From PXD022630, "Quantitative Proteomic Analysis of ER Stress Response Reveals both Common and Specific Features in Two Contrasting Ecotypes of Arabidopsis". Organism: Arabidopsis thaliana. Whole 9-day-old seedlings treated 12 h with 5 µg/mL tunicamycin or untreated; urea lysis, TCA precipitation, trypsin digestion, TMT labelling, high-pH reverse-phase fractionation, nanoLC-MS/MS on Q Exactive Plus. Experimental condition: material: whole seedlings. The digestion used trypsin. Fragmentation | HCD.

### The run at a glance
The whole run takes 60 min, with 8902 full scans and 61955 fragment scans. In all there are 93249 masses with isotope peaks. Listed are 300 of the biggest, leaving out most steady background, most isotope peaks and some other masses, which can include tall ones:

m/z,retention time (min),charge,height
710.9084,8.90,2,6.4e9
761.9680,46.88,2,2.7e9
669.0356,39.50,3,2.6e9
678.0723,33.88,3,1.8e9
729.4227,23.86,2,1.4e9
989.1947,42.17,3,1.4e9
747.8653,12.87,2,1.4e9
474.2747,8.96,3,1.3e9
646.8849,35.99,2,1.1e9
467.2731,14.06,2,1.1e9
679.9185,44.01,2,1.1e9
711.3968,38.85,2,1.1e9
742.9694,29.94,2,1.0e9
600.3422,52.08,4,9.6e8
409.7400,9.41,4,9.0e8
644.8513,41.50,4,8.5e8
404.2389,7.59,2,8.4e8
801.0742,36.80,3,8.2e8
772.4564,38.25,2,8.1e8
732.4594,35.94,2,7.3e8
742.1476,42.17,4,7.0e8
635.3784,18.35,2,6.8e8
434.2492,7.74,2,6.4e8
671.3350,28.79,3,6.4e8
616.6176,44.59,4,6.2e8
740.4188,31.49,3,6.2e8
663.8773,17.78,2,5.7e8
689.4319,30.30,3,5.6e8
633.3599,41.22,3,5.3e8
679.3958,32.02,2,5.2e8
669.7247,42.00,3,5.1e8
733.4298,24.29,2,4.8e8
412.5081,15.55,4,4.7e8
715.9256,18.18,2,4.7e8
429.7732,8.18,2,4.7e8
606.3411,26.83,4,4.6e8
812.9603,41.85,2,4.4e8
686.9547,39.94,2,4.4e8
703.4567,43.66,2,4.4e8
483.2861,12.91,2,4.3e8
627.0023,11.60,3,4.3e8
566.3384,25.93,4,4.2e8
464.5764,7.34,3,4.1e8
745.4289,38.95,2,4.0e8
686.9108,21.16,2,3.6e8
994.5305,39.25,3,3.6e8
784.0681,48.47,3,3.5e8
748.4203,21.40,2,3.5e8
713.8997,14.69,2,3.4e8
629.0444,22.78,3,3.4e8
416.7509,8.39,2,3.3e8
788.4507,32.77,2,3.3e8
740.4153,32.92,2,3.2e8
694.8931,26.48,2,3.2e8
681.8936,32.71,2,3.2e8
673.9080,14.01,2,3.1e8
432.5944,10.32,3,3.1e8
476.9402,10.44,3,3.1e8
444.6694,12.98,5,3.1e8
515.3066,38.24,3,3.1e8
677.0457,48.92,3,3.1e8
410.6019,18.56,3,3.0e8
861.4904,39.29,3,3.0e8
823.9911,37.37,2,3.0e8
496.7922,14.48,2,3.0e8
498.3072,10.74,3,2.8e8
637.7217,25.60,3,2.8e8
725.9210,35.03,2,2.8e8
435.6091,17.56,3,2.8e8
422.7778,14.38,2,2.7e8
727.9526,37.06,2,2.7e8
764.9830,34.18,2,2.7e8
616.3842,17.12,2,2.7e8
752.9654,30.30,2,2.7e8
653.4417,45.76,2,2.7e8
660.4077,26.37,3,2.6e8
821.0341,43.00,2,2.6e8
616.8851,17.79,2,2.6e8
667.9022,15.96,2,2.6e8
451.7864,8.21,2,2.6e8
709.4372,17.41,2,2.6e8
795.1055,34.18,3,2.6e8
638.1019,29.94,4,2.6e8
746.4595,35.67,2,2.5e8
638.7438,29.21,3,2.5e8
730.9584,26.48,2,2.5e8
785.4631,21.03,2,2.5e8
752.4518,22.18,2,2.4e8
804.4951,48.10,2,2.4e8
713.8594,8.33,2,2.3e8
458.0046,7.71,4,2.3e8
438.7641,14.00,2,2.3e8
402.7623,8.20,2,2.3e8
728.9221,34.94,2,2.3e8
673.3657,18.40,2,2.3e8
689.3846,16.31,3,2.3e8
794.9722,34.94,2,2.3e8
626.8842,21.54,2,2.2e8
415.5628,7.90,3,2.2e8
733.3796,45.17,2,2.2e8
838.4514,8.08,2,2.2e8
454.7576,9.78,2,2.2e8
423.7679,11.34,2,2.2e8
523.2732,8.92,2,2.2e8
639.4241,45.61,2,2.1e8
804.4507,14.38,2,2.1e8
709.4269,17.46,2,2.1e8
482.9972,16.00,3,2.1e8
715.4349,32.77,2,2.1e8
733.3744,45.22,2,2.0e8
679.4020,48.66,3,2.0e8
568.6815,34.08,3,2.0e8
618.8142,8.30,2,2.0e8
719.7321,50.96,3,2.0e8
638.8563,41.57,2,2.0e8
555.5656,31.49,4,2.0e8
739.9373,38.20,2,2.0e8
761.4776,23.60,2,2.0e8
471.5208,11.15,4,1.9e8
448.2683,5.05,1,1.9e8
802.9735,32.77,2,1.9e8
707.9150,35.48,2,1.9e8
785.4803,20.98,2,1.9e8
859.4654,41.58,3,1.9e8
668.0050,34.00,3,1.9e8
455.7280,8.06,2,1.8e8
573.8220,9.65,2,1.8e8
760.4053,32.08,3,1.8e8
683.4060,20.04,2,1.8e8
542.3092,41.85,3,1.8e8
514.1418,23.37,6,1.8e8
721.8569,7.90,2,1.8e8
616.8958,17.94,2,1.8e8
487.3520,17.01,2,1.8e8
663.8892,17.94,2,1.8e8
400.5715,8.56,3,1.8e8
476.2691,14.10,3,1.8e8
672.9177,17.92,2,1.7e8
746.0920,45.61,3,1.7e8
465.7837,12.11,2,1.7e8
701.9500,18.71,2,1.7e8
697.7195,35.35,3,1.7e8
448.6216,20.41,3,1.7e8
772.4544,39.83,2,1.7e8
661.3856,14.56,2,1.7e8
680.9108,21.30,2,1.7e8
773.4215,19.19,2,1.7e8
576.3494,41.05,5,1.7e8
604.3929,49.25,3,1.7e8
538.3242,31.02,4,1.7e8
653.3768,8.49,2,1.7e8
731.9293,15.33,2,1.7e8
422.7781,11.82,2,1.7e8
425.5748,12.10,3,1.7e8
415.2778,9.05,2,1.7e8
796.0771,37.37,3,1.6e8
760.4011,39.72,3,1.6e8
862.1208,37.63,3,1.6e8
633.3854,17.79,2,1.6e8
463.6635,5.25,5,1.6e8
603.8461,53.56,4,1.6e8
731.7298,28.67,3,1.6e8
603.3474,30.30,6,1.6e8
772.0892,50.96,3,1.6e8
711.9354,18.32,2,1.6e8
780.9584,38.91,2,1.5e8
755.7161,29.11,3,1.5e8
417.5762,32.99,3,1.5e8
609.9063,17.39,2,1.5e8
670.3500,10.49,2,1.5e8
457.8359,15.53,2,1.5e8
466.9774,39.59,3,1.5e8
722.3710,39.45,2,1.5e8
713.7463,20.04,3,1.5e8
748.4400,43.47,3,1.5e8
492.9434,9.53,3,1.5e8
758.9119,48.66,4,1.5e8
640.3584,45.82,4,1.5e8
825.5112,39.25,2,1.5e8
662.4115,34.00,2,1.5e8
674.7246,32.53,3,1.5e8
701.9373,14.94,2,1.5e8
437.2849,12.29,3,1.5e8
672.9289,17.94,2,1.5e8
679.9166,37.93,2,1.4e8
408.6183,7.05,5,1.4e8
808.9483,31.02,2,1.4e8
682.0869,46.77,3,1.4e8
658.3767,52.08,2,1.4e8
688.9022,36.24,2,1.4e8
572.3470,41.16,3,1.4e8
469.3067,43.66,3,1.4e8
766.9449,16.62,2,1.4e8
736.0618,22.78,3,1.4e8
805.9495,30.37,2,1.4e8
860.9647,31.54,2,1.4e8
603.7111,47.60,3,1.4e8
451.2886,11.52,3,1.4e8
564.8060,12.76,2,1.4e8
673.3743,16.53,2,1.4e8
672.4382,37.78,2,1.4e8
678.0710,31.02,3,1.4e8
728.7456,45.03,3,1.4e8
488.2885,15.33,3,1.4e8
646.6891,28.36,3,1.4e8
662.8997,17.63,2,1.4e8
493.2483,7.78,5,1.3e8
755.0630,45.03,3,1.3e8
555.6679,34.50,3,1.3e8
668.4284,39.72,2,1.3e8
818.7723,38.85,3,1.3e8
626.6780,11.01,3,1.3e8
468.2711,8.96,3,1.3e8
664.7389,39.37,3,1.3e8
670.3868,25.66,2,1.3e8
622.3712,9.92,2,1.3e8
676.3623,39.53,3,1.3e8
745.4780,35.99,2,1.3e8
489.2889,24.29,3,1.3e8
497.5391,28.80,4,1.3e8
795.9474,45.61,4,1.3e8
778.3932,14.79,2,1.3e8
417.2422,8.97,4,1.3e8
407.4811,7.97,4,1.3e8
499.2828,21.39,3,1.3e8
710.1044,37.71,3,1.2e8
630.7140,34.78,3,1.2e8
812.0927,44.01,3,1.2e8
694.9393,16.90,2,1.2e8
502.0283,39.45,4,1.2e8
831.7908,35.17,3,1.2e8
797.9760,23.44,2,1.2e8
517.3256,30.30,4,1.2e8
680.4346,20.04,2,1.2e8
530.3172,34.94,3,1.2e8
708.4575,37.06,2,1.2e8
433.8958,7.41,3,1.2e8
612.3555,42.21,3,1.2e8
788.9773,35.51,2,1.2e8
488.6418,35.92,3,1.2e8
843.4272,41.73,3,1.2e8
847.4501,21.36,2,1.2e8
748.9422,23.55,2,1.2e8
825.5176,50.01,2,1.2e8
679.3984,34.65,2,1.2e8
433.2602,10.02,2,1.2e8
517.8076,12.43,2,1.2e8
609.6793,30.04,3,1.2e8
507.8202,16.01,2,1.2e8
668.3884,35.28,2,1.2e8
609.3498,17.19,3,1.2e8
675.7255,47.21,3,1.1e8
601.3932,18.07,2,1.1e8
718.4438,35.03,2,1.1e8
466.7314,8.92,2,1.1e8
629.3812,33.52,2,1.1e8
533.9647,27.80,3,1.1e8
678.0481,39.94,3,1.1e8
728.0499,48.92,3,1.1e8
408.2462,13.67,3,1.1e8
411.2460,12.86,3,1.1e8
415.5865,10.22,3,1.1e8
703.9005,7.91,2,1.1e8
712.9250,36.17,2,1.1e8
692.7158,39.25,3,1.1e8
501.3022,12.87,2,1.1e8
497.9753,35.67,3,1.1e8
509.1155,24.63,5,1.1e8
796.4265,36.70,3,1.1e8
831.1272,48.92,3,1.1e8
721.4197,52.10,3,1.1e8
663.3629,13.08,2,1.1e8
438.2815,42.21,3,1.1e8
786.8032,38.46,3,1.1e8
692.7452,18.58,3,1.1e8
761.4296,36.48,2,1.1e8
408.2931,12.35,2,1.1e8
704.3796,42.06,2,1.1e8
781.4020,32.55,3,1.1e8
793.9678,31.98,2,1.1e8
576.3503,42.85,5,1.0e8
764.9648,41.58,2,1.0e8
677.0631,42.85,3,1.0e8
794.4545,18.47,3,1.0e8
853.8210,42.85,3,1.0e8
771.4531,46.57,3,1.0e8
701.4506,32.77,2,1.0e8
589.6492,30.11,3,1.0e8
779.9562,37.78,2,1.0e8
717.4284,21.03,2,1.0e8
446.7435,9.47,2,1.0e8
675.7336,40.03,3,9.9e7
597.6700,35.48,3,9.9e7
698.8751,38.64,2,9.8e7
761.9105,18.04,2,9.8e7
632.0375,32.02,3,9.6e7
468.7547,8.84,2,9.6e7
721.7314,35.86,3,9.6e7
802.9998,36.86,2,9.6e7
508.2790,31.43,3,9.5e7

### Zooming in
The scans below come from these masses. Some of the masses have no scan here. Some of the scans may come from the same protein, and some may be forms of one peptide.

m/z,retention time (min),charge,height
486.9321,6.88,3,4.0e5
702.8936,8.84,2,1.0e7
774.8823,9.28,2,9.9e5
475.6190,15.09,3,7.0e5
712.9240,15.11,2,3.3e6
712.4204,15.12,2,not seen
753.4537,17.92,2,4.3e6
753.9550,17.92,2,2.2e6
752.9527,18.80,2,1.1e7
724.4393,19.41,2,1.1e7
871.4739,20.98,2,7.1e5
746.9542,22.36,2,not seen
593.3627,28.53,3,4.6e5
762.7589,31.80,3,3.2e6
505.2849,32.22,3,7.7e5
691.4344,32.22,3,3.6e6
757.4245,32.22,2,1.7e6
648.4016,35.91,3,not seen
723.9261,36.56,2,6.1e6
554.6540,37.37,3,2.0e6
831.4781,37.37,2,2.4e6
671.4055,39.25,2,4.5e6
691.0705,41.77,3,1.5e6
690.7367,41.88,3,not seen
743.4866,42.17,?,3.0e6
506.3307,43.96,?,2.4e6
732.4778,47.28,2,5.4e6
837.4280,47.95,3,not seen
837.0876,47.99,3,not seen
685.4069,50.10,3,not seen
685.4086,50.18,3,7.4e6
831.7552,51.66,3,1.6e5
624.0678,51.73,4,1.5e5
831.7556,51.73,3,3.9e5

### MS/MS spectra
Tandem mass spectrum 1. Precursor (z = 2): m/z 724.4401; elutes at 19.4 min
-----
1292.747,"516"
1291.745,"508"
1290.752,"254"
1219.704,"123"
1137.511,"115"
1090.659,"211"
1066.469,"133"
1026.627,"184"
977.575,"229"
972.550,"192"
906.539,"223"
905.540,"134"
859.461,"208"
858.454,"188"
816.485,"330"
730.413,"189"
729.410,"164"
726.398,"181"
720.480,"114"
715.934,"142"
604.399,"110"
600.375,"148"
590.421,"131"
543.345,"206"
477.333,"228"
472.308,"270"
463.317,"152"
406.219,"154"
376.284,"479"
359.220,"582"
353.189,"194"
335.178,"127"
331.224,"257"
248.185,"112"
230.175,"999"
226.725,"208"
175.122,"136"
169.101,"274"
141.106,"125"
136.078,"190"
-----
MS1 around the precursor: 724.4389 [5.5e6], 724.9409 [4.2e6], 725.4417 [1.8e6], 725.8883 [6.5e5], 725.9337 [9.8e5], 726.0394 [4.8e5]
Putative peptide: (+229.16)-ELAGEELTK(+229.16) - 0.99
Peak identities:
m/z 230.175: whole tag
m/z 331.224: a1
m/z 359.220: b1
m/z 376.284: y1
m/z 472.308: b2
m/z 477.333: y2
m/z 543.345: b3
m/z 590.421: y3
m/z 600.375: b4
m/z 715.934: parent-NH3 2+
m/z 729.410: b5
m/z 858.454: b6
m/z 905.540: y6

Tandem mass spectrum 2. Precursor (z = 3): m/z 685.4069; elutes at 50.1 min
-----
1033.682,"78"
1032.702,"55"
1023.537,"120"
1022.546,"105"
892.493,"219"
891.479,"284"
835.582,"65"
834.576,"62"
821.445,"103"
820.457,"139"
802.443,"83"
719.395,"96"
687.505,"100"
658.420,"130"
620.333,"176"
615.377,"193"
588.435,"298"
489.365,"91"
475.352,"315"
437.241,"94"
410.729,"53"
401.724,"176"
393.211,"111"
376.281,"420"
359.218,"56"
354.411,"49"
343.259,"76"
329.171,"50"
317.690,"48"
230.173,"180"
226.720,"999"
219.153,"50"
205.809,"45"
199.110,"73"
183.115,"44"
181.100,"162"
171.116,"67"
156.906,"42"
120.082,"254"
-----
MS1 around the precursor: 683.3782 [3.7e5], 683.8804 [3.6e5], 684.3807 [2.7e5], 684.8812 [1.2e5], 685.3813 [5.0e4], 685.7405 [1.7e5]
Putative peptide: (+229.16)-EFNVTAMPTFVLVK(+229.16) - 0.99
Peak identities:
m/z 120.082: immonium F
m/z 171.116: int PT-CO
m/z 181.100: int PT-H2O
m/z 199.110: int PT
m/z 230.173: whole tag
m/z 359.218: b1
m/z 376.281: y1
m/z 475.352: y2
m/z 588.435: y3
m/z 620.333: b3
m/z 687.505: y4
m/z 719.395: b4
m/z 802.443: b5-H2O
m/z 820.457: b5
m/z 834.576: y5
m/z 835.582: y5 isotope
m/z 891.479: b6
m/z 892.493: b6 isotope
m/z 1022.546: b7
m/z 1023.537: b7 isotope

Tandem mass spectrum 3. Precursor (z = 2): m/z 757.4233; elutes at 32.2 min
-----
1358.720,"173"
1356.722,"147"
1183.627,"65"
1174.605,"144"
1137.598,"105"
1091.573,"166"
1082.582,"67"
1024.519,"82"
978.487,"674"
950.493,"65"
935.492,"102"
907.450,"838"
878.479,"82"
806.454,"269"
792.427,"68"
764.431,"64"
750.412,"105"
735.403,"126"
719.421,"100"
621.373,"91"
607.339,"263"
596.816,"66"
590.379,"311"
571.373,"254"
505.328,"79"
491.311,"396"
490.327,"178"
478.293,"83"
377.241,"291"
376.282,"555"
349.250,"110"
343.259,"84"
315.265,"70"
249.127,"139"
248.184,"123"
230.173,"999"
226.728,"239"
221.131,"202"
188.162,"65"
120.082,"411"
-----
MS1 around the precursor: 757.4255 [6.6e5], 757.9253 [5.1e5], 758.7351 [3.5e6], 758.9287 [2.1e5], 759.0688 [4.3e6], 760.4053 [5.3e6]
Putative peptide: (+229.16)-FLMEQMEK(+229.16) - 0.99
Peak identities:
m/z 120.082: immonium F
m/z 230.173: whole tag
m/z 349.250: a1
m/z 376.282: y1
m/z 377.241: b1
m/z 490.327: b2
m/z 505.328: y2
m/z 621.373: b3
m/z 750.412: b4
m/z 764.431: y4
m/z 878.479: b5
m/z 1024.519: y6
m/z 1137.598: y7

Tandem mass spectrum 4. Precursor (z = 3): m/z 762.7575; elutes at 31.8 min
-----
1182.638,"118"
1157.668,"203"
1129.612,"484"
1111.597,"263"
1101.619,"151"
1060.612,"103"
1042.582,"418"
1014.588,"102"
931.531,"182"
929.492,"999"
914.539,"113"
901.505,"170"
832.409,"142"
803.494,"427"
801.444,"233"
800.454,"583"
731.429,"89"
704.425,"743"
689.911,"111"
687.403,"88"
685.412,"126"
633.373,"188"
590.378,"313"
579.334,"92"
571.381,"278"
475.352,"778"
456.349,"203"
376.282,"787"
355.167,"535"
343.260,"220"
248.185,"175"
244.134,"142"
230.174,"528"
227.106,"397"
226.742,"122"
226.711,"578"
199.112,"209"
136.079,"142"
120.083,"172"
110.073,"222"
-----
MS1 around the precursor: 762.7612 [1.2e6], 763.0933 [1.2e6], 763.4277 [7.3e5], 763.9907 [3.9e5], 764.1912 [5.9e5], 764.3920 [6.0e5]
Putative peptide: (+229.16)-LLDNDELSPEQVNDVK(+229.16) - 0.99
Peak identities:
m/z 199.112: int PE-CO
m/z 227.106: int PE
m/z 230.174: whole tag
m/z 343.260: b1
m/z 355.167: int PEQ
m/z 376.282: y1
m/z 456.349: b2
m/z 475.352: y2
m/z 571.381: b3
m/z 579.334: y8 2+
m/z 590.378: y3
m/z 685.412: b4
m/z 687.403: y4-NH3
m/z 704.425: y4
m/z 800.454: b5
m/z 801.444: y12 2+
m/z 803.494: y5
m/z 901.505: a6
m/z 914.539: y6-NH3
m/z 929.492: b6
m/z 931.531: y6
m/z 1014.588: a7
m/z 1042.582: b7
m/z 1060.612: y7
m/z 1101.619: a8
m/z 1111.597: b8-H2O
m/z 1129.612: b8
m/z 1157.668: y8

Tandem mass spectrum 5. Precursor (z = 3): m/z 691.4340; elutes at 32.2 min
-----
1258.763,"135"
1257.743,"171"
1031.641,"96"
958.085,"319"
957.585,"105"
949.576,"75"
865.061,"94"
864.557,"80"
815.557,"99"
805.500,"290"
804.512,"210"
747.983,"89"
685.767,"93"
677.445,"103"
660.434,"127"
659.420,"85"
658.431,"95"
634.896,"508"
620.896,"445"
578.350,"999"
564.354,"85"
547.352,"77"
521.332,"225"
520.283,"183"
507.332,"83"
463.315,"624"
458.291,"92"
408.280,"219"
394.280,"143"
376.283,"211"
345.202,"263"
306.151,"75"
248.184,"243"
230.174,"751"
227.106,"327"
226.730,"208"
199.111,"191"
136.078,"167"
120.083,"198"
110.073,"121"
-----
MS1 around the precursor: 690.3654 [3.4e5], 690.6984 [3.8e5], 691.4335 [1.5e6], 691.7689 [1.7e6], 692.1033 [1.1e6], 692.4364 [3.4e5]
Putative peptide: (+229.16)-DLK(+229.16)PENLLLDSK(+229.16) - 0.99
Peak identities:
m/z 199.111: int PE-CO
m/z 227.106: int PE
m/z 230.174: whole tag
m/z 345.202: b1
m/z 376.283: y1
m/z 408.280: b3 2+
m/z 458.291: b2
m/z 463.315: y2
m/z 507.332: y7-H2O 2+
m/z 521.332: b5 2+
m/z 578.350: y3
m/z 634.896: b7 2+
m/z 685.767: parent-NH3 3+
m/z 747.983: b9 2+
m/z 804.512: y5
m/z 805.500: b10 2+
m/z 815.557: b3
m/z 864.557: y11 2+
m/z 865.061: y11 2+ isotope
m/z 1031.641: y7
m/z 1257.743: y9
m/z 1258.763: y9 isotope

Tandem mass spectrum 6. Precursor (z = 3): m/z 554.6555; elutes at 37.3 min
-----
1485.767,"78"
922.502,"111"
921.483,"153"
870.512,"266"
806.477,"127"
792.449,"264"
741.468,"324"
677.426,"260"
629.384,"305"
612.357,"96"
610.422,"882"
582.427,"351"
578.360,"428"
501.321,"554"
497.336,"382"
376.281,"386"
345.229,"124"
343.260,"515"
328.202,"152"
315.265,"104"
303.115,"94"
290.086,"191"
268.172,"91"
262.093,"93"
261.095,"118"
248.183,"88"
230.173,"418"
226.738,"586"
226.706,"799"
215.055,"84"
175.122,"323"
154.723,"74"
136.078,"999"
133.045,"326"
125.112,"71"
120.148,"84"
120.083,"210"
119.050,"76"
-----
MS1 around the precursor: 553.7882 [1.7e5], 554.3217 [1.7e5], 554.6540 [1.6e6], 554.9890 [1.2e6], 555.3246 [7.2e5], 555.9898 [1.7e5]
Putative peptide: (+229.16)-LPGLMEYQGVGLR - 0.99
Peak identities:
m/z 136.078: immonium Y
m/z 175.122: y1
m/z 230.173: whole tag
m/z 261.095: int ME
m/z 268.172: int PGL
m/z 315.265: a1
m/z 328.202: y3-NH3
m/z 343.260: b1
m/z 345.229: y3
m/z 497.336: b3
m/z 501.321: y5
m/z 582.427: a4
m/z 610.422: b4
m/z 612.357: y6-NH3
m/z 629.384: y6
m/z 741.468: b5
m/z 792.449: y7
m/z 870.512: b6
m/z 921.483: y8
m/z 922.502: y8 isotope

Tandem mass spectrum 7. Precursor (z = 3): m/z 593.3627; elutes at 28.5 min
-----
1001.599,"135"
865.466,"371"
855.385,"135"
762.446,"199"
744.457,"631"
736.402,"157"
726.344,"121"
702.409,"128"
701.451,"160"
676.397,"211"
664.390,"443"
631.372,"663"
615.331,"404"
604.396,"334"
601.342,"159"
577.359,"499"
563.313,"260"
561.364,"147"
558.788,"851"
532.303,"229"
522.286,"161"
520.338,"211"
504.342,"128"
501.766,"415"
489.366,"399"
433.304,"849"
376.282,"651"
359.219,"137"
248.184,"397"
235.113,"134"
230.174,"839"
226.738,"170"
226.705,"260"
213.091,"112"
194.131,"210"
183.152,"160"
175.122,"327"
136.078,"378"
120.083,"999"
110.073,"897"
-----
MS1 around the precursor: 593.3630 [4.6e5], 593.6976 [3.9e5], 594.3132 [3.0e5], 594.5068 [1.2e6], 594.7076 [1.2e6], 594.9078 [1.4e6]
Putative peptide: (+229.16)-SNTVLLSGLSGSGK(+229.16) - 0.99
Peak identities:
m/z 230.174: whole tag
m/z 376.282: y1
m/z 433.304: y2
m/z 520.338: y3
m/z 532.303: b3
m/z 577.359: y4
m/z 631.372: b4
m/z 664.390: y5
m/z 744.457: b5
m/z 1001.599: b8

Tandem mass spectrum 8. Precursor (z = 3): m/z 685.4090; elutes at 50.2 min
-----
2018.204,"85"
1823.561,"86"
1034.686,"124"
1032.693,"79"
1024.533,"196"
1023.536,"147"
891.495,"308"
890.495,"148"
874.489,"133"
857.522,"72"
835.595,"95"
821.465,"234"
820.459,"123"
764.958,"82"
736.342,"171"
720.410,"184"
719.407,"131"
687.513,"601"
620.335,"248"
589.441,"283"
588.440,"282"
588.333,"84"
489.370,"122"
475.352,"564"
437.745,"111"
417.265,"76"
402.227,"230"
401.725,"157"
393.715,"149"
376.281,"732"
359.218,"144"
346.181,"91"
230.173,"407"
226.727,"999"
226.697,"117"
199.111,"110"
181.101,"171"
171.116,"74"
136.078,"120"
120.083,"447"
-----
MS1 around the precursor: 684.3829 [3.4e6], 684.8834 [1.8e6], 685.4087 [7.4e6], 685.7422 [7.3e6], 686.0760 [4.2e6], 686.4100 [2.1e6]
The same precursor as scan 2 and at about the same time. Shared peaks include that scan's b3, b4, b5, b6, y1, y2, y3 and y4.
Putative peptide: (+229.16)-EFNVTAMPTFVLVK(+229.16) - 0.99
Peak identities:
m/z 120.083: immonium F
m/z 171.116: int PT-CO
m/z 181.101: int PT-H2O
m/z 199.111: int PT
m/z 230.173: whole tag
m/z 346.181: int PTF
m/z 359.218: b1
m/z 376.281: y1
m/z 475.352: y2
m/z 588.440: y3
m/z 620.335: b3
m/z 687.513: y4
m/z 719.407: b4
m/z 820.459: b5
m/z 891.495: b6
m/z 1032.693: y7

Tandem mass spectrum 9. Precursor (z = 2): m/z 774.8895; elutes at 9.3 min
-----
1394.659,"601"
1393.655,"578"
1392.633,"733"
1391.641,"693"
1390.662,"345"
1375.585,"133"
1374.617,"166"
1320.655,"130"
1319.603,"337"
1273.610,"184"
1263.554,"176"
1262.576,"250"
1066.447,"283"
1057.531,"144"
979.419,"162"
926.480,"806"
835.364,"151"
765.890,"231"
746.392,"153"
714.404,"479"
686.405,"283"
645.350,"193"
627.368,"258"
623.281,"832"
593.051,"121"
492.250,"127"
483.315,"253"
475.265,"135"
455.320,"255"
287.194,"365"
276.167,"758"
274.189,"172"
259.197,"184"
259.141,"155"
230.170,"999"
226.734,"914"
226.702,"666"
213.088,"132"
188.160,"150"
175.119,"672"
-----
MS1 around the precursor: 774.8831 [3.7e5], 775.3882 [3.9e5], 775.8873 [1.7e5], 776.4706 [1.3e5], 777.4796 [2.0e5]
Putative peptide: (+229.16)-GPVSGSPDMSETR - 0.99
Peak identities:
m/z 175.119: y1
m/z 213.088: int PD
m/z 230.170: whole tag
m/z 259.141: y2-NH3
m/z 259.197: a1
m/z 276.167: y2
m/z 287.194: b1
m/z 455.320: a3
m/z 483.315: b3
m/z 492.250: y4
m/z 623.281: y5
m/z 627.368: b5
m/z 686.405: a6
m/z 714.404: b6
m/z 765.890: parent-H2O 2+
m/z 835.364: y7
m/z 926.480: b8
m/z 979.419: y9
m/z 1057.531: b9
m/z 1066.447: y10
m/z 1262.576: y12
m/z 1273.610: b11
m/z 1374.617: b12

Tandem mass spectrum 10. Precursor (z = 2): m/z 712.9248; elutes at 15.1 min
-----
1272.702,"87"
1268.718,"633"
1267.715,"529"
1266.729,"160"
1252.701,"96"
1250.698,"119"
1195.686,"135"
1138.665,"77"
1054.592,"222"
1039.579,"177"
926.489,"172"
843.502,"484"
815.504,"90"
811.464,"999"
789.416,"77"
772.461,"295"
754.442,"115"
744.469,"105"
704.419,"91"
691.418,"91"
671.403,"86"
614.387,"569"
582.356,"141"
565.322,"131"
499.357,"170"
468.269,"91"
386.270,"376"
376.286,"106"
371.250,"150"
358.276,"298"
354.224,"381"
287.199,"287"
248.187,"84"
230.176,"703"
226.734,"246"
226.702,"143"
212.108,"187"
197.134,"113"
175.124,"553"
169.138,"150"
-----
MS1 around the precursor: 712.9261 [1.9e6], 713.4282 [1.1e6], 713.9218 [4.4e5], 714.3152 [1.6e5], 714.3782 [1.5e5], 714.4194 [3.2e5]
Putative peptide: (+229.16)-GVIN(+0.98)GTAPNPVR - 0.90
Peak identities:
m/z 169.138: int PV-CO
m/z 175.124: y1
m/z 197.134: int PV
m/z 212.108: int PN
m/z 230.176: whole tag
m/z 287.199: b1
m/z 354.224: y3-NH3
m/z 358.276: a2
m/z 371.250: y3
m/z 386.270: b2
m/z 468.269: y4-NH3
m/z 499.357: b3
m/z 565.322: y5-NH3
m/z 582.356: y5
m/z 614.387: b4
m/z 671.403: b5
m/z 704.419: parent-NH3 2+
m/z 744.469: a6
m/z 754.442: y7
m/z 772.461: b6
m/z 811.464: y8
m/z 815.504: a7
m/z 843.502: b7
m/z 926.489: y9
m/z 1039.579: y10
m/z 1054.592: b9
m/z 1138.665: y11

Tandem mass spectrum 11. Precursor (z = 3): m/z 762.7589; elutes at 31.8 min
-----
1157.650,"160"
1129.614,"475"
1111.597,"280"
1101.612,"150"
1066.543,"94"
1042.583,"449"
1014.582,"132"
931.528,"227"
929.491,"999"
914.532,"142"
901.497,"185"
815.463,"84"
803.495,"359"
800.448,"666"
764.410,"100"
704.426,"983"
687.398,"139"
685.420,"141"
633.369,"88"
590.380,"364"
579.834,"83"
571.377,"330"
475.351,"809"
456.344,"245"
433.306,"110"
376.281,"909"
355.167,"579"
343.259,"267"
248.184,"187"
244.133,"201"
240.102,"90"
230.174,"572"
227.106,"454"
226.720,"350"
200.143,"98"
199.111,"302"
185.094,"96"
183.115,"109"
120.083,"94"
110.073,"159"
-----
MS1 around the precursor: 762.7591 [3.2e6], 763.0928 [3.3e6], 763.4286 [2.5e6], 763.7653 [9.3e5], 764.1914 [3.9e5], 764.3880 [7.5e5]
Same precursor as scan 4 and at about the same time. The peaks in common include scan 4's b7, b8, y1, y2, y3, y4, y5 and y8.
Putative peptide: (+229.16)-LLDNDELSPEQVNDVK(+229.16) - 0.99
Peak identities:
m/z 185.094: int SP
m/z 199.111: int PE-CO
m/z 227.106: int PE
m/z 230.174: whole tag
m/z 343.259: b1
m/z 355.167: int PEQ
m/z 376.281: y1
m/z 456.344: b2
m/z 475.351: y2
m/z 571.377: b3
m/z 590.380: y3
m/z 685.420: b4
m/z 687.398: y4-NH3
m/z 704.426: y4
m/z 800.448: b5
m/z 803.495: y5
m/z 901.497: a6
m/z 914.532: y6-NH3
m/z 929.491: b6
m/z 1014.582: a7
m/z 1042.583: b7
m/z 1101.612: a8
m/z 1111.597: b8-H2O
m/z 1129.614: b8
m/z 1157.650: y8

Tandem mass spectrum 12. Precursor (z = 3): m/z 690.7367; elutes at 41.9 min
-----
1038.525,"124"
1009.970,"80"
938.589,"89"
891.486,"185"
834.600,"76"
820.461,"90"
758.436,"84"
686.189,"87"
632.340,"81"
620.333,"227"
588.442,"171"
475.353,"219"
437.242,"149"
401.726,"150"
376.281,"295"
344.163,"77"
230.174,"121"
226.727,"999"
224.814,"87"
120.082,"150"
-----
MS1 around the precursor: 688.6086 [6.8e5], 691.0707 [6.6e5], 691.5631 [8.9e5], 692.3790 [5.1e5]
Against scan 8, this peptide measures about 15.98 Da heavier. The peaks in common include scan 8's b3, b5, b6, y1, y2 and y3.
Putative peptide: (+229.16)-EFNVTAM(+15.99)PTFVLVK(+229.16) - 0.99
Peak identities:
m/z 120.082: immonium F
m/z 230.174: whole tag
m/z 376.281: y1
m/z 475.353: y2
m/z 588.442: y3
m/z 620.333: b3
m/z 820.461: b5
m/z 891.486: b6
m/z 1038.525: b7

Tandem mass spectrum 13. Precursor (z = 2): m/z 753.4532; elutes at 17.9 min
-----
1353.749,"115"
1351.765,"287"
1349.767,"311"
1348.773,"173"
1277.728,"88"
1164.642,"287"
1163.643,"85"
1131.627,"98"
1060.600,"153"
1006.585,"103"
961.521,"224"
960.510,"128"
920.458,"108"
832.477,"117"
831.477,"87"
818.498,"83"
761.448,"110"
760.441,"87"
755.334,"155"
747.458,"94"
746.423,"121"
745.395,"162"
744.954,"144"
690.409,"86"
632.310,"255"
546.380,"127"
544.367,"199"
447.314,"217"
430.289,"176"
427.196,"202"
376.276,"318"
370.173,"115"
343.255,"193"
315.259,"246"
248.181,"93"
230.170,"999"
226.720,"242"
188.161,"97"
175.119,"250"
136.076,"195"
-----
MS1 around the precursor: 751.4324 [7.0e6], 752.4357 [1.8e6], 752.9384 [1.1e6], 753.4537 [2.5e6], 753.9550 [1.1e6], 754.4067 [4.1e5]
Putative peptide: (+229.16)-ISATSAAEVAK(+229.16) - 0.90
Peak identities:
m/z 230.170: whole tag
m/z 315.259: a1
m/z 343.255: b1
m/z 376.276: y1
m/z 430.289: b2
m/z 447.314: y2
m/z 546.380: y3
m/z 760.441: b6
m/z 831.477: b7
m/z 960.510: b8
m/z 1163.643: y10

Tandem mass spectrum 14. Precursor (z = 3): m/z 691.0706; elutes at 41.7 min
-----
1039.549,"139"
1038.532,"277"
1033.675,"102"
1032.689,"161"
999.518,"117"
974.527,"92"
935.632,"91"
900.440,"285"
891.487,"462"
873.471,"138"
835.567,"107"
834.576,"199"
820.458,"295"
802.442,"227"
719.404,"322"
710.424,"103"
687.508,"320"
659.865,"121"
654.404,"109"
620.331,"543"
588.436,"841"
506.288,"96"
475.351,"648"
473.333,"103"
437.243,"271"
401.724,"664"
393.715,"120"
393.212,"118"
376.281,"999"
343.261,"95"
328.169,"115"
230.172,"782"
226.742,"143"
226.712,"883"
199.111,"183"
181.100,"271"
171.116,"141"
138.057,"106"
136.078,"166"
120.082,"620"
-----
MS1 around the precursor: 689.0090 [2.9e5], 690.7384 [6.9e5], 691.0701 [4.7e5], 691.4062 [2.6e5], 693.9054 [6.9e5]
Putative peptide: (+229.16)-EFNVTAM(+15.99)PTFVLVK(+229.16) with an M+1 precursor - 0.99
Peak identities:
m/z 120.082: immonium F
m/z 171.116: int PT-CO
m/z 181.100: int PT-H2O
m/z 199.111: int PT
m/z 230.172: whole tag
m/z 376.281: y1
m/z 475.351: y2
m/z 506.288: b2
m/z 588.436: y3
m/z 620.331: b3
m/z 687.508: y4
m/z 719.404: b4
m/z 802.442: b5-H2O
m/z 820.458: b5
m/z 834.576: y5
m/z 835.567: y5 isotope
m/z 873.471: b6-H2O
m/z 891.487: b6
m/z 935.632: y6
m/z 974.527: b7-CH4SO
m/z 1032.689: y7
m/z 1033.675: y7 isotope
m/z 1038.532: b7
m/z 1039.549: b7 isotope

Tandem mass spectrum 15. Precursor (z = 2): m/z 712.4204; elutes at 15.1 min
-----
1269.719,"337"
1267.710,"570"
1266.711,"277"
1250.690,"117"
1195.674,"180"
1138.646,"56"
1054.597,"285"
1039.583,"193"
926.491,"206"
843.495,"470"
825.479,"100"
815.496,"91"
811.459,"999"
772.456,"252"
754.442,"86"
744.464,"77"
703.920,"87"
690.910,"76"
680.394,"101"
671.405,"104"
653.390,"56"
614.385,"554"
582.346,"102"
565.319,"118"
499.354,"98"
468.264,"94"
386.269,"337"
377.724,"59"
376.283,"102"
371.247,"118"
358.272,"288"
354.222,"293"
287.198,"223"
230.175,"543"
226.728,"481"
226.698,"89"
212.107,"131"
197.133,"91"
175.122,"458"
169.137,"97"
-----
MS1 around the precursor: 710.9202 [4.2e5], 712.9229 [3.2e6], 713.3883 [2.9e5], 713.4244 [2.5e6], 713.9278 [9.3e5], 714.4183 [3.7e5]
Against scan 10, this peptide measures about 1.01 Da lighter. Recurring here: scan 10's b1, b2, b3, y1, y3, y5, y7 and y8.
Putative peptide: (+229.16)-GVINGTAPNPVR - 0.99
Peak identities:
m/z 175.122: y1
m/z 230.175: whole tag
m/z 287.198: b1
m/z 354.222: y3-NH3
m/z 358.272: a2
m/z 371.247: y3
m/z 377.724: y7 2+
m/z 386.269: b2
m/z 468.264: y4-NH3
m/z 499.354: b3
m/z 565.319: y5-NH3
m/z 582.346: y5
m/z 653.390: y6
m/z 703.920: parent-NH3 2+
m/z 754.442: y7
m/z 811.459: y8
m/z 825.479: b7-NH3

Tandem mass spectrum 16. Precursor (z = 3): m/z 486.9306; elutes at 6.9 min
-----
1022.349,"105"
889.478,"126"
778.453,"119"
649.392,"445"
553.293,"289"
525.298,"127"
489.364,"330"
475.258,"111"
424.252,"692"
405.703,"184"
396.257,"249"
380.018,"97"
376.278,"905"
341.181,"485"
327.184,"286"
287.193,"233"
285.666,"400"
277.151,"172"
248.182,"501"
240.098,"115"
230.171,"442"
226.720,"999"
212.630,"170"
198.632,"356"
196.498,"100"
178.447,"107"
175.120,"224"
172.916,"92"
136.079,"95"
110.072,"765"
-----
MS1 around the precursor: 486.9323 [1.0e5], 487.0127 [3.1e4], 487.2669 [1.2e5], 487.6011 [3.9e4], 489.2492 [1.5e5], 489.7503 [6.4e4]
Putative peptide: (+229.16)-GHEQEC(+57.02)IK(+229.16) - 0.90
Peak identities:
m/z 110.072: immonium H
m/z 212.630: b2 2+
m/z 230.171: whole tag
m/z 277.151: b3 2+
m/z 287.193: b1
m/z 341.181: b4 2+
m/z 376.278: y1
m/z 396.257: a2
m/z 405.703: b5 2+
m/z 424.252: b2
m/z 489.364: y2
m/z 525.298: a3
m/z 553.293: b3
m/z 649.392: y3
m/z 889.478: y5-NH3

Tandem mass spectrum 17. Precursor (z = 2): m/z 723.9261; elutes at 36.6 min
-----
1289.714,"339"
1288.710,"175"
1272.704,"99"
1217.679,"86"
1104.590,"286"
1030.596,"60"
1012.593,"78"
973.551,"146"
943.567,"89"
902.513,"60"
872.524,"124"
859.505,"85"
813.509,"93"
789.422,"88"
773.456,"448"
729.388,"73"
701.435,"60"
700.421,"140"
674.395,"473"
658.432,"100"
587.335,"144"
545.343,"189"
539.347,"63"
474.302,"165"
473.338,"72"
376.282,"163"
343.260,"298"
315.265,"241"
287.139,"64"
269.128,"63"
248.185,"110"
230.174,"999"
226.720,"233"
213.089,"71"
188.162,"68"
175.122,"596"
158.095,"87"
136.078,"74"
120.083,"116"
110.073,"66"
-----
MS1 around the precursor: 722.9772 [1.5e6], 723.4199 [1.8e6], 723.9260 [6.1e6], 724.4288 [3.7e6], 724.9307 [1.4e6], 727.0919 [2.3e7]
Putative peptide: (+229.16)-IMAIDVASLER - 0.99
Peak identities:
m/z 158.095: y1-NH3
m/z 175.122: y1
m/z 230.174: whole tag
m/z 287.139: y2-NH3
m/z 315.265: a1
m/z 343.260: b1
m/z 474.302: b2
m/z 545.343: b3
m/z 658.432: b4
m/z 674.395: y6
m/z 773.456: b5
m/z 789.422: y7
m/z 872.524: b6
m/z 902.513: y8
m/z 943.567: b7
m/z 973.551: y9
m/z 1012.593: b8-H2O
m/z 1030.596: b8
m/z 1104.590: y10

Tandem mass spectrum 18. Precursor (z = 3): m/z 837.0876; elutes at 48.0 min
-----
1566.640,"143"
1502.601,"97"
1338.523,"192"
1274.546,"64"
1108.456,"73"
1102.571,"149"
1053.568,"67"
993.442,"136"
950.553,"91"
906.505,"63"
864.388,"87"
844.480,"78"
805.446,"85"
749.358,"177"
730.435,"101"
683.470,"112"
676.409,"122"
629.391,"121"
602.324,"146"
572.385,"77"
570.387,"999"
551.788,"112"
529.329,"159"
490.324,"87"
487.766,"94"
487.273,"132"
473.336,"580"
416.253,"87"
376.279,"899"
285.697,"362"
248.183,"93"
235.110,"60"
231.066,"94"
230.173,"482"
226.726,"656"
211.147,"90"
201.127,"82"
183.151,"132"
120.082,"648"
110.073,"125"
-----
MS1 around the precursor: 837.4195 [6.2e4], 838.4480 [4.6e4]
Putative peptide: (+229.16)-WGEM(+15.99)DEDDDLDFLLPPK(+229.16) - 0.99
Peak identities:
m/z 120.082: immonium F
m/z 183.151: int LP-CO
m/z 211.147: int LP
m/z 230.173: whole tag
m/z 231.066: int DD
m/z 285.697: y3 2+
m/z 376.279: y1
m/z 416.253: b1
m/z 473.336: y2
m/z 570.387: y3
m/z 602.324: b3
m/z 683.470: y4
m/z 749.358: b4
m/z 864.388: b5
m/z 993.442: b6
m/z 1108.456: b7
m/z 1338.523: b9
m/z 1566.640: b11

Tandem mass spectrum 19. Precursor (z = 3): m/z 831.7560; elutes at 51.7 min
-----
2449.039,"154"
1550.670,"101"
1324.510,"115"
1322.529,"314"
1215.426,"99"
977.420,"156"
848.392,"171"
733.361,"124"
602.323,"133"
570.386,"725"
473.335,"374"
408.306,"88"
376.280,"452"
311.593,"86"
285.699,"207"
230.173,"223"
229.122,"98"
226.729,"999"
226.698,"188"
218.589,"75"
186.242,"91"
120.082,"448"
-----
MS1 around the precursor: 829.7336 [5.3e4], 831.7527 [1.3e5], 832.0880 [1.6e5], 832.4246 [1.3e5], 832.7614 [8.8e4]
Relative to scan 18, the neutral mass is about 15.99 Da lighter. Recurring here: that scan's b3, y1, y2, y3 and y3 2+. Moved by the same mass: that scan's b4 to 733.361, b5 to 848.392, b9 to 1322.529, b11 to 1550.670.
Putative peptide: (+229.16)-WGEMDEDDDLDFLLPPK(+229.16) - 0.99
Peak identities:
m/z 120.082: immonium F
m/z 229.122: int DL
m/z 230.173: whole tag
m/z 285.699: y3 2+
m/z 376.280: y1
m/z 473.335: y2
m/z 570.386: y3
m/z 602.323: b3
m/z 733.361: b4
m/z 848.392: b5
m/z 977.420: b6
m/z 1322.529: b9
m/z 1550.670: b11

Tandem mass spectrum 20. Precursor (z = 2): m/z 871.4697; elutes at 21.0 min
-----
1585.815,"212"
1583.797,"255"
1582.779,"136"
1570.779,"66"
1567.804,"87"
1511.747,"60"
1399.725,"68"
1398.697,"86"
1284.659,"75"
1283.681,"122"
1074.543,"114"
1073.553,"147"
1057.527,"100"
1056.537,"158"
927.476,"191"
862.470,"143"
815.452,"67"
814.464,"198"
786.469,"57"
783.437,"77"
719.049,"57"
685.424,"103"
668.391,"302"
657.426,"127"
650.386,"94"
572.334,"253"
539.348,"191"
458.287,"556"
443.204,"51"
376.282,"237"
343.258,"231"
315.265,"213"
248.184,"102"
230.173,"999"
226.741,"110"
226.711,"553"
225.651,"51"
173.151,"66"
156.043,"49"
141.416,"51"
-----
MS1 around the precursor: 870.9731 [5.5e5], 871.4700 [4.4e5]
Putative peptide: (+229.16)-IDNLEGSDEYK(+229.16) with an M+1 precursor - 0.99
Peak identities:
m/z 230.173: whole tag
m/z 315.265: a1
m/z 343.258: b1
m/z 376.282: y1
m/z 458.287: b2
m/z 539.348: y2
m/z 572.334: b3
m/z 650.386: y3-H2O
m/z 657.426: a4
m/z 668.391: y3
m/z 685.424: b4
m/z 783.437: y4
m/z 786.469: a5
m/z 814.464: b5
m/z 862.470: parent-NH3 2+
m/z 927.476: y6
m/z 1056.537: y7
m/z 1057.527: y7 isotope
m/z 1073.553: b8
m/z 1074.543: b8 isotope
m/z 1283.681: y9
m/z 1398.697: y10

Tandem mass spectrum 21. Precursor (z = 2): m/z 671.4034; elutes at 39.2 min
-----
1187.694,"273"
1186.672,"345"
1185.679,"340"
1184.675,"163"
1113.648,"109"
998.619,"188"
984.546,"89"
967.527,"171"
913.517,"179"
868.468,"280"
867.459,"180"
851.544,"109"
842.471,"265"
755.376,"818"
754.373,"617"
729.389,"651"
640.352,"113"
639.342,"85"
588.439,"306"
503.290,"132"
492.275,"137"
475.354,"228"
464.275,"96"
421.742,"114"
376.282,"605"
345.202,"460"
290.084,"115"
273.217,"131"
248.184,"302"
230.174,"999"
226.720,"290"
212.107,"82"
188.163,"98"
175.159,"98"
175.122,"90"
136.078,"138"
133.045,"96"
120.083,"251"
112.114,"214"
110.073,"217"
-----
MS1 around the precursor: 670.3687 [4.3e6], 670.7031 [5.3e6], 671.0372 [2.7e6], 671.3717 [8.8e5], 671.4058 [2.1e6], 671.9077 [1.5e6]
Putative peptide: (+229.16)-DFFDIVK(+229.16) - 0.99
Peak identities:
m/z 120.083: immonium F
m/z 230.174: whole tag
m/z 345.202: b1
m/z 376.282: y1
m/z 464.275: a2
m/z 475.354: y2
m/z 492.275: b2
m/z 588.439: y3
m/z 639.342: b3
m/z 754.373: b4
m/z 867.459: b5

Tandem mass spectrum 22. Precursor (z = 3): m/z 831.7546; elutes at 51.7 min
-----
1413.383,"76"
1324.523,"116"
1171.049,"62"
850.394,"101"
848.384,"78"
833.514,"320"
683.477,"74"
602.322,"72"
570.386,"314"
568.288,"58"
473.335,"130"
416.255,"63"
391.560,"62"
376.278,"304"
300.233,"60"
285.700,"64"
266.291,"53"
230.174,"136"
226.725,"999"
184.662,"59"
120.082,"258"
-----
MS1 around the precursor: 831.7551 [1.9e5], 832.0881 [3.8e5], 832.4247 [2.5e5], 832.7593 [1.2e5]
Same precursor as scan 19 and at about the same time. Shared peaks include scan 19's b3, b5, y1, y2, y3 and y3 2+.
Putative peptide: (+229.16)-WGEMDEDDDLDFLLPPK(+229.16) - 0.90
Peak identities:
m/z 120.082: immonium F
m/z 230.174: whole tag
m/z 285.700: y3 2+
m/z 376.278: y1
m/z 416.255: b1
m/z 473.335: y2
m/z 570.386: y3
m/z 602.322: b3
m/z 683.477: y4
m/z 848.384: b5

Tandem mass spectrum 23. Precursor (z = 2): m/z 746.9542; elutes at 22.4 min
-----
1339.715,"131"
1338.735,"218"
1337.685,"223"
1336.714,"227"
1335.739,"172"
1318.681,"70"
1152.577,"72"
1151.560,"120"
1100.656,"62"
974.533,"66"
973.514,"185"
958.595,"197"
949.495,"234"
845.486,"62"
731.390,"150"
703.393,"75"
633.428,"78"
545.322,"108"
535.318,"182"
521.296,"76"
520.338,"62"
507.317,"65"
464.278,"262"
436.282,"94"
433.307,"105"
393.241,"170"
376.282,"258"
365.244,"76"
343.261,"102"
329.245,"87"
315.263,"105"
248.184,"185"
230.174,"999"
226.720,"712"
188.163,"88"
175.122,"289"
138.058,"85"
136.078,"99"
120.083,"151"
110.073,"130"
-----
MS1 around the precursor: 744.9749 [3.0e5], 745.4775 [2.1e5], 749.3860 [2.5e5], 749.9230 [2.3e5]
Putative peptide: (+229.16)-YAAPEVISGK(+229.16) - 0.99
Peak identities:
m/z 136.078: immonium Y
m/z 230.174: whole tag
m/z 365.244: a1
m/z 376.282: y1
m/z 393.241: b1
m/z 433.307: y2
m/z 436.282: a2
m/z 464.278: b2
m/z 507.317: a3
m/z 520.338: y3
m/z 535.318: b3
m/z 633.428: y4
m/z 958.595: y7
m/z 1100.656: y9

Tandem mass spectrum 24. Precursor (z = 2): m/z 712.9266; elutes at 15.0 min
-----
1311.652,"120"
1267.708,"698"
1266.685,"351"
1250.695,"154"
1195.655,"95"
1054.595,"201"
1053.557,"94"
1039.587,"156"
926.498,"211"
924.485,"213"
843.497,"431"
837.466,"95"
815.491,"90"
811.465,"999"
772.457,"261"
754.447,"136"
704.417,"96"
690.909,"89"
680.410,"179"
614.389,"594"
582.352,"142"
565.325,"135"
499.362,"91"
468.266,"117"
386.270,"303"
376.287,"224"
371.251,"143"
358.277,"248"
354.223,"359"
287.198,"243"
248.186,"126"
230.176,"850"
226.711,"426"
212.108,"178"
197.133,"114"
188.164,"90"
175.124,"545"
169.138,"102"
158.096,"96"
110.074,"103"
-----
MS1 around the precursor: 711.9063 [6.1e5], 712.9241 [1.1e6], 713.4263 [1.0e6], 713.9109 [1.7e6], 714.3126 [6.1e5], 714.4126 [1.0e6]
The same precursor as scan 10 and at about the same time. Recurring here: scan 10's b9, y1, y3, y5, y7, y8, y9 and y10.
Putative peptide: (+229.16)-GVIN(+0.98)GTAPNPVR - 0.90
Peak identities:
m/z 158.096: y1-NH3
m/z 169.138: int PV-CO
m/z 175.124: y1
m/z 197.133: int PV
m/z 212.108: int PN
m/z 230.176: whole tag
m/z 287.198: b1
m/z 354.223: y3-NH3
m/z 358.277: a2
m/z 371.251: y3
m/z 386.270: b2
m/z 468.266: y4-NH3
m/z 499.362: b3
m/z 565.325: y5-NH3
m/z 582.352: y5
m/z 614.389: b4
m/z 704.417: parent-NH3 2+
m/z 754.447: y7
m/z 772.457: b6
m/z 811.465: y8
m/z 843.497: b7
m/z 926.498: y9
m/z 1039.587: y10
m/z 1054.595: b9
m/z 1250.695: b11

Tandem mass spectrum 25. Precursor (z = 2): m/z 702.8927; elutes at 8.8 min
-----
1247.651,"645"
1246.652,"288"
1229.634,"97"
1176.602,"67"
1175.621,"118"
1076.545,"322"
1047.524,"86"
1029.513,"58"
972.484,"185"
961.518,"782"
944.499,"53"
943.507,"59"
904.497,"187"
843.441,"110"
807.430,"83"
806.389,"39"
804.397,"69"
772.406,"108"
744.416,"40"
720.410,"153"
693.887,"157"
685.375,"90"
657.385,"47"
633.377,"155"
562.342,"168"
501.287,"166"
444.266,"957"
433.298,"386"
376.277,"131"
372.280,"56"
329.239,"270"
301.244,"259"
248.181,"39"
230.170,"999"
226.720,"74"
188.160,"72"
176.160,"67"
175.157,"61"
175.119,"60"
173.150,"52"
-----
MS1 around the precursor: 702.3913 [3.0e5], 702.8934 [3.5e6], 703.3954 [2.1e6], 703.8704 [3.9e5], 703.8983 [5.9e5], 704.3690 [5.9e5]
Putative peptide: (+229.16)-VDGPSSAEGK(+229.16) - 0.90
Peak identities:
m/z 230.170: whole tag
m/z 301.244: a1
m/z 329.239: b1
m/z 376.277: y1
m/z 433.298: y2
m/z 444.266: b2
m/z 501.287: b3
m/z 562.342: y3
m/z 633.377: y4
m/z 657.385: a5
m/z 685.375: b5
m/z 693.887: parent-H2O 2+
m/z 720.410: y5
m/z 744.416: a6
m/z 772.406: b6
m/z 843.441: b7
m/z 904.497: y7
m/z 943.507: y8-H2O
m/z 944.499: y8-NH3
m/z 961.518: y8
m/z 972.484: b8
m/z 1029.513: b9
m/z 1076.545: y9

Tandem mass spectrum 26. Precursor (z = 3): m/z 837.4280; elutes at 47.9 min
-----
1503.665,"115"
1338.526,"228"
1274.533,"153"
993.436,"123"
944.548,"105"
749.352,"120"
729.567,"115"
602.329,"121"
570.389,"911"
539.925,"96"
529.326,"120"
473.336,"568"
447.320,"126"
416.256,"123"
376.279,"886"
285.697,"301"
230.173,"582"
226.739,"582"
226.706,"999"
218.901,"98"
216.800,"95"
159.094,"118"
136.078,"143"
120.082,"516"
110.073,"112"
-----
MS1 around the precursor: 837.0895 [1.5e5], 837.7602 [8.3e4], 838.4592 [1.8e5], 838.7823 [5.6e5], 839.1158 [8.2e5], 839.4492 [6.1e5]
Putative peptide: (+229.16)-WGEM(+15.99)DEDDDLDFLLPPK(+229.16) with an M+1 precursor - 0.99
Peak identities:
m/z 120.082: immonium F
m/z 159.094: immonium W
m/z 230.173: whole tag
m/z 285.697: y3 2+
m/z 376.279: y1
m/z 416.256: b1
m/z 473.336: y2
m/z 570.389: y3
m/z 602.329: b3
m/z 749.352: b4
m/z 993.436: b6
m/z 1274.533: b9-CH4SO
m/z 1338.526: b9

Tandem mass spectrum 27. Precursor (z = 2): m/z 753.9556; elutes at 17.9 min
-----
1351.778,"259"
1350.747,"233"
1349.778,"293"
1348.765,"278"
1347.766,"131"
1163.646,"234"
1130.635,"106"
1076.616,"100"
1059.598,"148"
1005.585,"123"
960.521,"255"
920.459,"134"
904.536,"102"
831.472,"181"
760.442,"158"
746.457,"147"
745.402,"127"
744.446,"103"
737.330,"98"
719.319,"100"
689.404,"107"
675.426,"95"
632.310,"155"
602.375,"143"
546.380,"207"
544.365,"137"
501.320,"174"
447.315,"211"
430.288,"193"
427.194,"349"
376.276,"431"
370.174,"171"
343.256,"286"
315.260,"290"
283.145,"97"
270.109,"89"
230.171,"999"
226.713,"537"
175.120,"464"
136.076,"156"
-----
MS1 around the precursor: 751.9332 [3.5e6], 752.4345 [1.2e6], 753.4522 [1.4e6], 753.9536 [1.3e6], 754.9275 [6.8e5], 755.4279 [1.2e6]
Putative peptide: (+229.16)-ISATSAAEVAK(+229.16) with an M+1 precursor - 0.90
Peak identities:
m/z 230.171: whole tag
m/z 315.260: a1
m/z 343.256: b1
m/z 376.276: y1
m/z 430.288: b2
m/z 447.315: y2
m/z 501.320: b3
m/z 546.380: y3
m/z 602.375: b4
m/z 675.426: y4
m/z 689.404: b5
m/z 744.446: parent-H2O 2+
m/z 746.457: y5
m/z 760.442: b6
m/z 831.472: b7
m/z 904.536: y7
m/z 960.521: b8
m/z 1005.585: y8
m/z 1059.598: b9
m/z 1076.616: y9
m/z 1130.635: b10
m/z 1163.646: y10

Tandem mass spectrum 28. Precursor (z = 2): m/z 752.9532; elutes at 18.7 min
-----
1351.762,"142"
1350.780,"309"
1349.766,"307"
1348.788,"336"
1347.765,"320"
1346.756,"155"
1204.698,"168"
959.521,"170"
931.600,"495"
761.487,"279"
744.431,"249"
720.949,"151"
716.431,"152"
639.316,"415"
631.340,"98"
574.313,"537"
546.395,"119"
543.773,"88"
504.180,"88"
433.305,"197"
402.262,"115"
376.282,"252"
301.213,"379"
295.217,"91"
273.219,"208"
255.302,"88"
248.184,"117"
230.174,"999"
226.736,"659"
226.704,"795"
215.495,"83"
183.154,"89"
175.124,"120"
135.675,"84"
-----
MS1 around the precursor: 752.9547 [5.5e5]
Putative peptide: (+229.16)-ATGDGLSQLGK(+229.16) - 0.99
Peak identities:
m/z 230.174: whole tag
m/z 273.219: a1
m/z 301.213: b1
m/z 376.282: y1
m/z 402.262: b2
m/z 433.305: y2
m/z 546.395: y3
m/z 574.313: b4
m/z 631.340: b5
m/z 716.431: a6
m/z 744.431: b6
m/z 761.487: y5
m/z 931.600: y7
m/z 959.521: b8
m/z 1204.698: y10

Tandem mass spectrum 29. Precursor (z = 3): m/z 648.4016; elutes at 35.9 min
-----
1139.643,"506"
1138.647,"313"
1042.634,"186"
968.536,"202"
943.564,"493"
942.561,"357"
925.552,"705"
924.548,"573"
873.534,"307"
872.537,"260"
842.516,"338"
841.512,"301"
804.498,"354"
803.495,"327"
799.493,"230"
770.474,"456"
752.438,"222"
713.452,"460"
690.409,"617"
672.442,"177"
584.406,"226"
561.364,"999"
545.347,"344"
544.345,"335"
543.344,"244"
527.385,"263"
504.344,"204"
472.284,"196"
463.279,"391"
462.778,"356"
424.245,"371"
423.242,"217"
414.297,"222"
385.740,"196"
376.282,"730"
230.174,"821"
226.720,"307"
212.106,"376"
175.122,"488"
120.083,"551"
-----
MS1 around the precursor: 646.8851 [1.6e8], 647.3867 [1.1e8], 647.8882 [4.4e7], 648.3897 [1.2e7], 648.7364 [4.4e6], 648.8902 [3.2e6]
Putative peptide: (+229.16)-ALLGEGATVVLEGQK(+229.16) - 0.99
Peak identities:
m/z 230.174: whole tag
m/z 376.282: y1
m/z 414.297: b2
m/z 504.344: y2
m/z 527.385: b3
m/z 561.364: y3
m/z 584.406: b4
m/z 690.409: y4
m/z 713.452: b5
m/z 770.474: b6
m/z 803.495: y5
m/z 841.512: b7
m/z 924.548: b8-H2O
m/z 942.561: b8

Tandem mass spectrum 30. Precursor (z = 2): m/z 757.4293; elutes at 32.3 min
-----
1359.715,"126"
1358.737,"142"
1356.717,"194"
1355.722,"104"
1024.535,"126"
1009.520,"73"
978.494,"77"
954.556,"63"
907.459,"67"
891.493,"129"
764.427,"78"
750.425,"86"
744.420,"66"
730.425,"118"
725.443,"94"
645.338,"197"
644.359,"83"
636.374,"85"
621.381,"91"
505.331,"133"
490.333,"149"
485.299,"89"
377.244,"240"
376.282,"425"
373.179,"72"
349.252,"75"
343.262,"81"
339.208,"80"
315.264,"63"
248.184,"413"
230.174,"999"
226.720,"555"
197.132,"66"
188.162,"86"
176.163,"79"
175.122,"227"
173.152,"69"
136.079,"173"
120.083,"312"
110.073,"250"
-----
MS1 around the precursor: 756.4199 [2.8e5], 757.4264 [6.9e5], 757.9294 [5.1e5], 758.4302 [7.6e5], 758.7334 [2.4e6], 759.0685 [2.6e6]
The same precursor as scan 3 and at about the same time. Recurring here: scan 3's b1, b2, b3, b4, y1, y2, y4 and y6.
Putative peptide: (+229.16)-FLMEQMEK(+229.16) - 0.99
Peak identities:
m/z 120.083: immonium F
m/z 230.174: whole tag
m/z 349.252: a1
m/z 376.282: y1
m/z 377.244: b1
m/z 490.333: b2
m/z 505.331: y2
m/z 621.381: b3
m/z 636.374: y3
m/z 750.425: b4
m/z 764.427: y4
m/z 1009.520: b6
m/z 1024.535: y6

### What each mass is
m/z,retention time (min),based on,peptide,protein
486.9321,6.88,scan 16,(+229.16)-GHEQEC(+57.02)IK(+229.16),ATP23
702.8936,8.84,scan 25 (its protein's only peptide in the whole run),(+229.16)-VDGPSSAEGK(+229.16),BCCP1 (rests on one peptide)
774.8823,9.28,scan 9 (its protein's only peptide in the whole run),(+229.16)-GPVSGSPDMSETR,SIA1 (rests on one peptide)
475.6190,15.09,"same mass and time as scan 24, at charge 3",(+229.16)-GVIN(+0.98)GTAPNPVR,GC1
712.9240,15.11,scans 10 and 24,(+229.16)-GVIN(+0.98)GTAPNPVR,GC1
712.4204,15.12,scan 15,(+229.16)-GVINGTAPNPVR,GC1
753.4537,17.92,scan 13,(+229.16)-ISATSAAEVAK(+229.16),Similarity to transcription regulator (Q9FK48)
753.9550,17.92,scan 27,(+229.16)-ISATSAAEVAK(+229.16) with an M+1 precursor,Similarity to transcription regulator (Q9FK48)
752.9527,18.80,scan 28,(+229.16)-ATGDGLSQLGK(+229.16),Eukaryotic translation initiation factor 3 subunit G (A0A7G2EKT1)
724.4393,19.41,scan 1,(+229.16)-ELAGEELTK(+229.16),PNP1
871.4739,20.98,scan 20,(+229.16)-IDNLEGSDEYK(+229.16) with an M+1 precursor,PNP1
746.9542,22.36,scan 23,(+229.16)-YAAPEVISGK(+229.16),KIN10 (or a close relative)
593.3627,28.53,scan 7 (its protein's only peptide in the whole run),(+229.16)-SNTVLLSGLSGSGK(+229.16),MSF3.15 (rests on one peptide)
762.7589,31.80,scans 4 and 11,(+229.16)-LLDNDELSPEQVNDVK(+229.16),Similarity to transcription regulator (Q9FK48)
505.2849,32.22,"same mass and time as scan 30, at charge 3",(+229.16)-FLMEQMEK(+229.16),ATP23
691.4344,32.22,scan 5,(+229.16)-DLK(+229.16)PENLLLDSK(+229.16),KIN10
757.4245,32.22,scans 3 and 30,(+229.16)-FLMEQMEK(+229.16),ATP23
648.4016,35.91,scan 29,(+229.16)-ALLGEGATVVLEGQK(+229.16),GC1
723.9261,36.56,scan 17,(+229.16)-IMAIDVASLER,PNP1
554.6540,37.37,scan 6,(+229.16)-LPGLMEYQGVGLR,KIN10
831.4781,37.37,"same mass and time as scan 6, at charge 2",(+229.16)-LPGLMEYQGVGLR,KIN10
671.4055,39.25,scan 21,(+229.16)-DFFDIVK(+229.16),Tetratricopeptide repeat (TPR)-like superfamily protein (A0A178UIA4)
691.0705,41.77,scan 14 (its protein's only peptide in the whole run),(+229.16)-EFNVTAM(+15.99)PTFVLVK(+229.16) with an M+1 precursor,TRX2 (rests on one peptide)
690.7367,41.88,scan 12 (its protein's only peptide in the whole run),(+229.16)-EFNVTAM(+15.99)PTFVLVK(+229.16),TRX2 (rests on one peptide)
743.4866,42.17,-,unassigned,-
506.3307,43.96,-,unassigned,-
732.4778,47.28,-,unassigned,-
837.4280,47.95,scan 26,(+229.16)-WGEM(+15.99)DEDDDLDFLLPPK(+229.16) with an M+1 precursor,Eukaryotic translation initiation factor 3 subunit G (A0A7G2EKT1)
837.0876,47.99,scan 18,(+229.16)-WGEM(+15.99)DEDDDLDFLLPPK(+229.16),Eukaryotic translation initiation factor 3 subunit G (A0A7G2EKT1)
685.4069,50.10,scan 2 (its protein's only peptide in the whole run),(+229.16)-EFNVTAMPTFVLVK(+229.16),TRX2 (rests on one peptide)
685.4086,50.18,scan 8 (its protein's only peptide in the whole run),(+229.16)-EFNVTAMPTFVLVK(+229.16),TRX2 (rests on one peptide)
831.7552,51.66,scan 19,(+229.16)-WGEMDEDDDLDFLLPPK(+229.16),Eukaryotic translation initiation factor 3 subunit G (A0A7G2EKT1)
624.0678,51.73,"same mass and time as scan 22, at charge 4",(+229.16)-WGEMDEDDDLDFLLPPK(+229.16),Eukaryotic translation initiation factor 3 subunit G (A0A7G2EKT1)
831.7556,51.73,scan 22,(+229.16)-WGEMDEDDDLDFLLPPK(+229.16),Eukaryotic translation initiation factor 3 subunit G (A0A7G2EKT1)

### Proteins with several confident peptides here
- Scans 1, 17 and 20: 3 peptides of Polyribonucleotide nucleotidyltransferase 1, chloroplastic (PNP1, Q8GZQ3). These scans cover residues 331-339, 497-507 and 737-747 of its 922 residues.
- Scans 3, 16 and 30: 2 peptides of Mitochondrial inner membrane protease ATP23 (ATP23, Q9SRP6). These scans cover residues 41-48 and 147-154 of its 194 residues.
- Scans 4, 11, 13 and 27: 2 peptides of Similarity to transcription regulator (Q9FK48). These scans cover residues 191-206 and 406-416 of its 889 residues.
- Scans 5, 6 and 23: 3 peptides of SNF1-related protein kinase catalytic subunit alpha KIN10 (KIN10, Q38997). These scans cover residues 142-153, 182-191 and 370-382 of its 512 residues. 1 of the peptides could also come from a close relative.
- Scans 10, 15, 24 and 29: 2 peptides of Epimerase family protein SDR39U1 homolog, chloroplastic (GC1, Q9SJU9). These scans cover residues 268-279 and 306-320 of its 347 residues.
- Scans 18, 19, 22, 26 and 28: 2 peptides of Eukaryotic translation initiation factor 3 subunit G (AT9943_LOCUS10712, A0A7G2EKT1). These scans cover residues 259-275 and 366-376 of its 539 residues.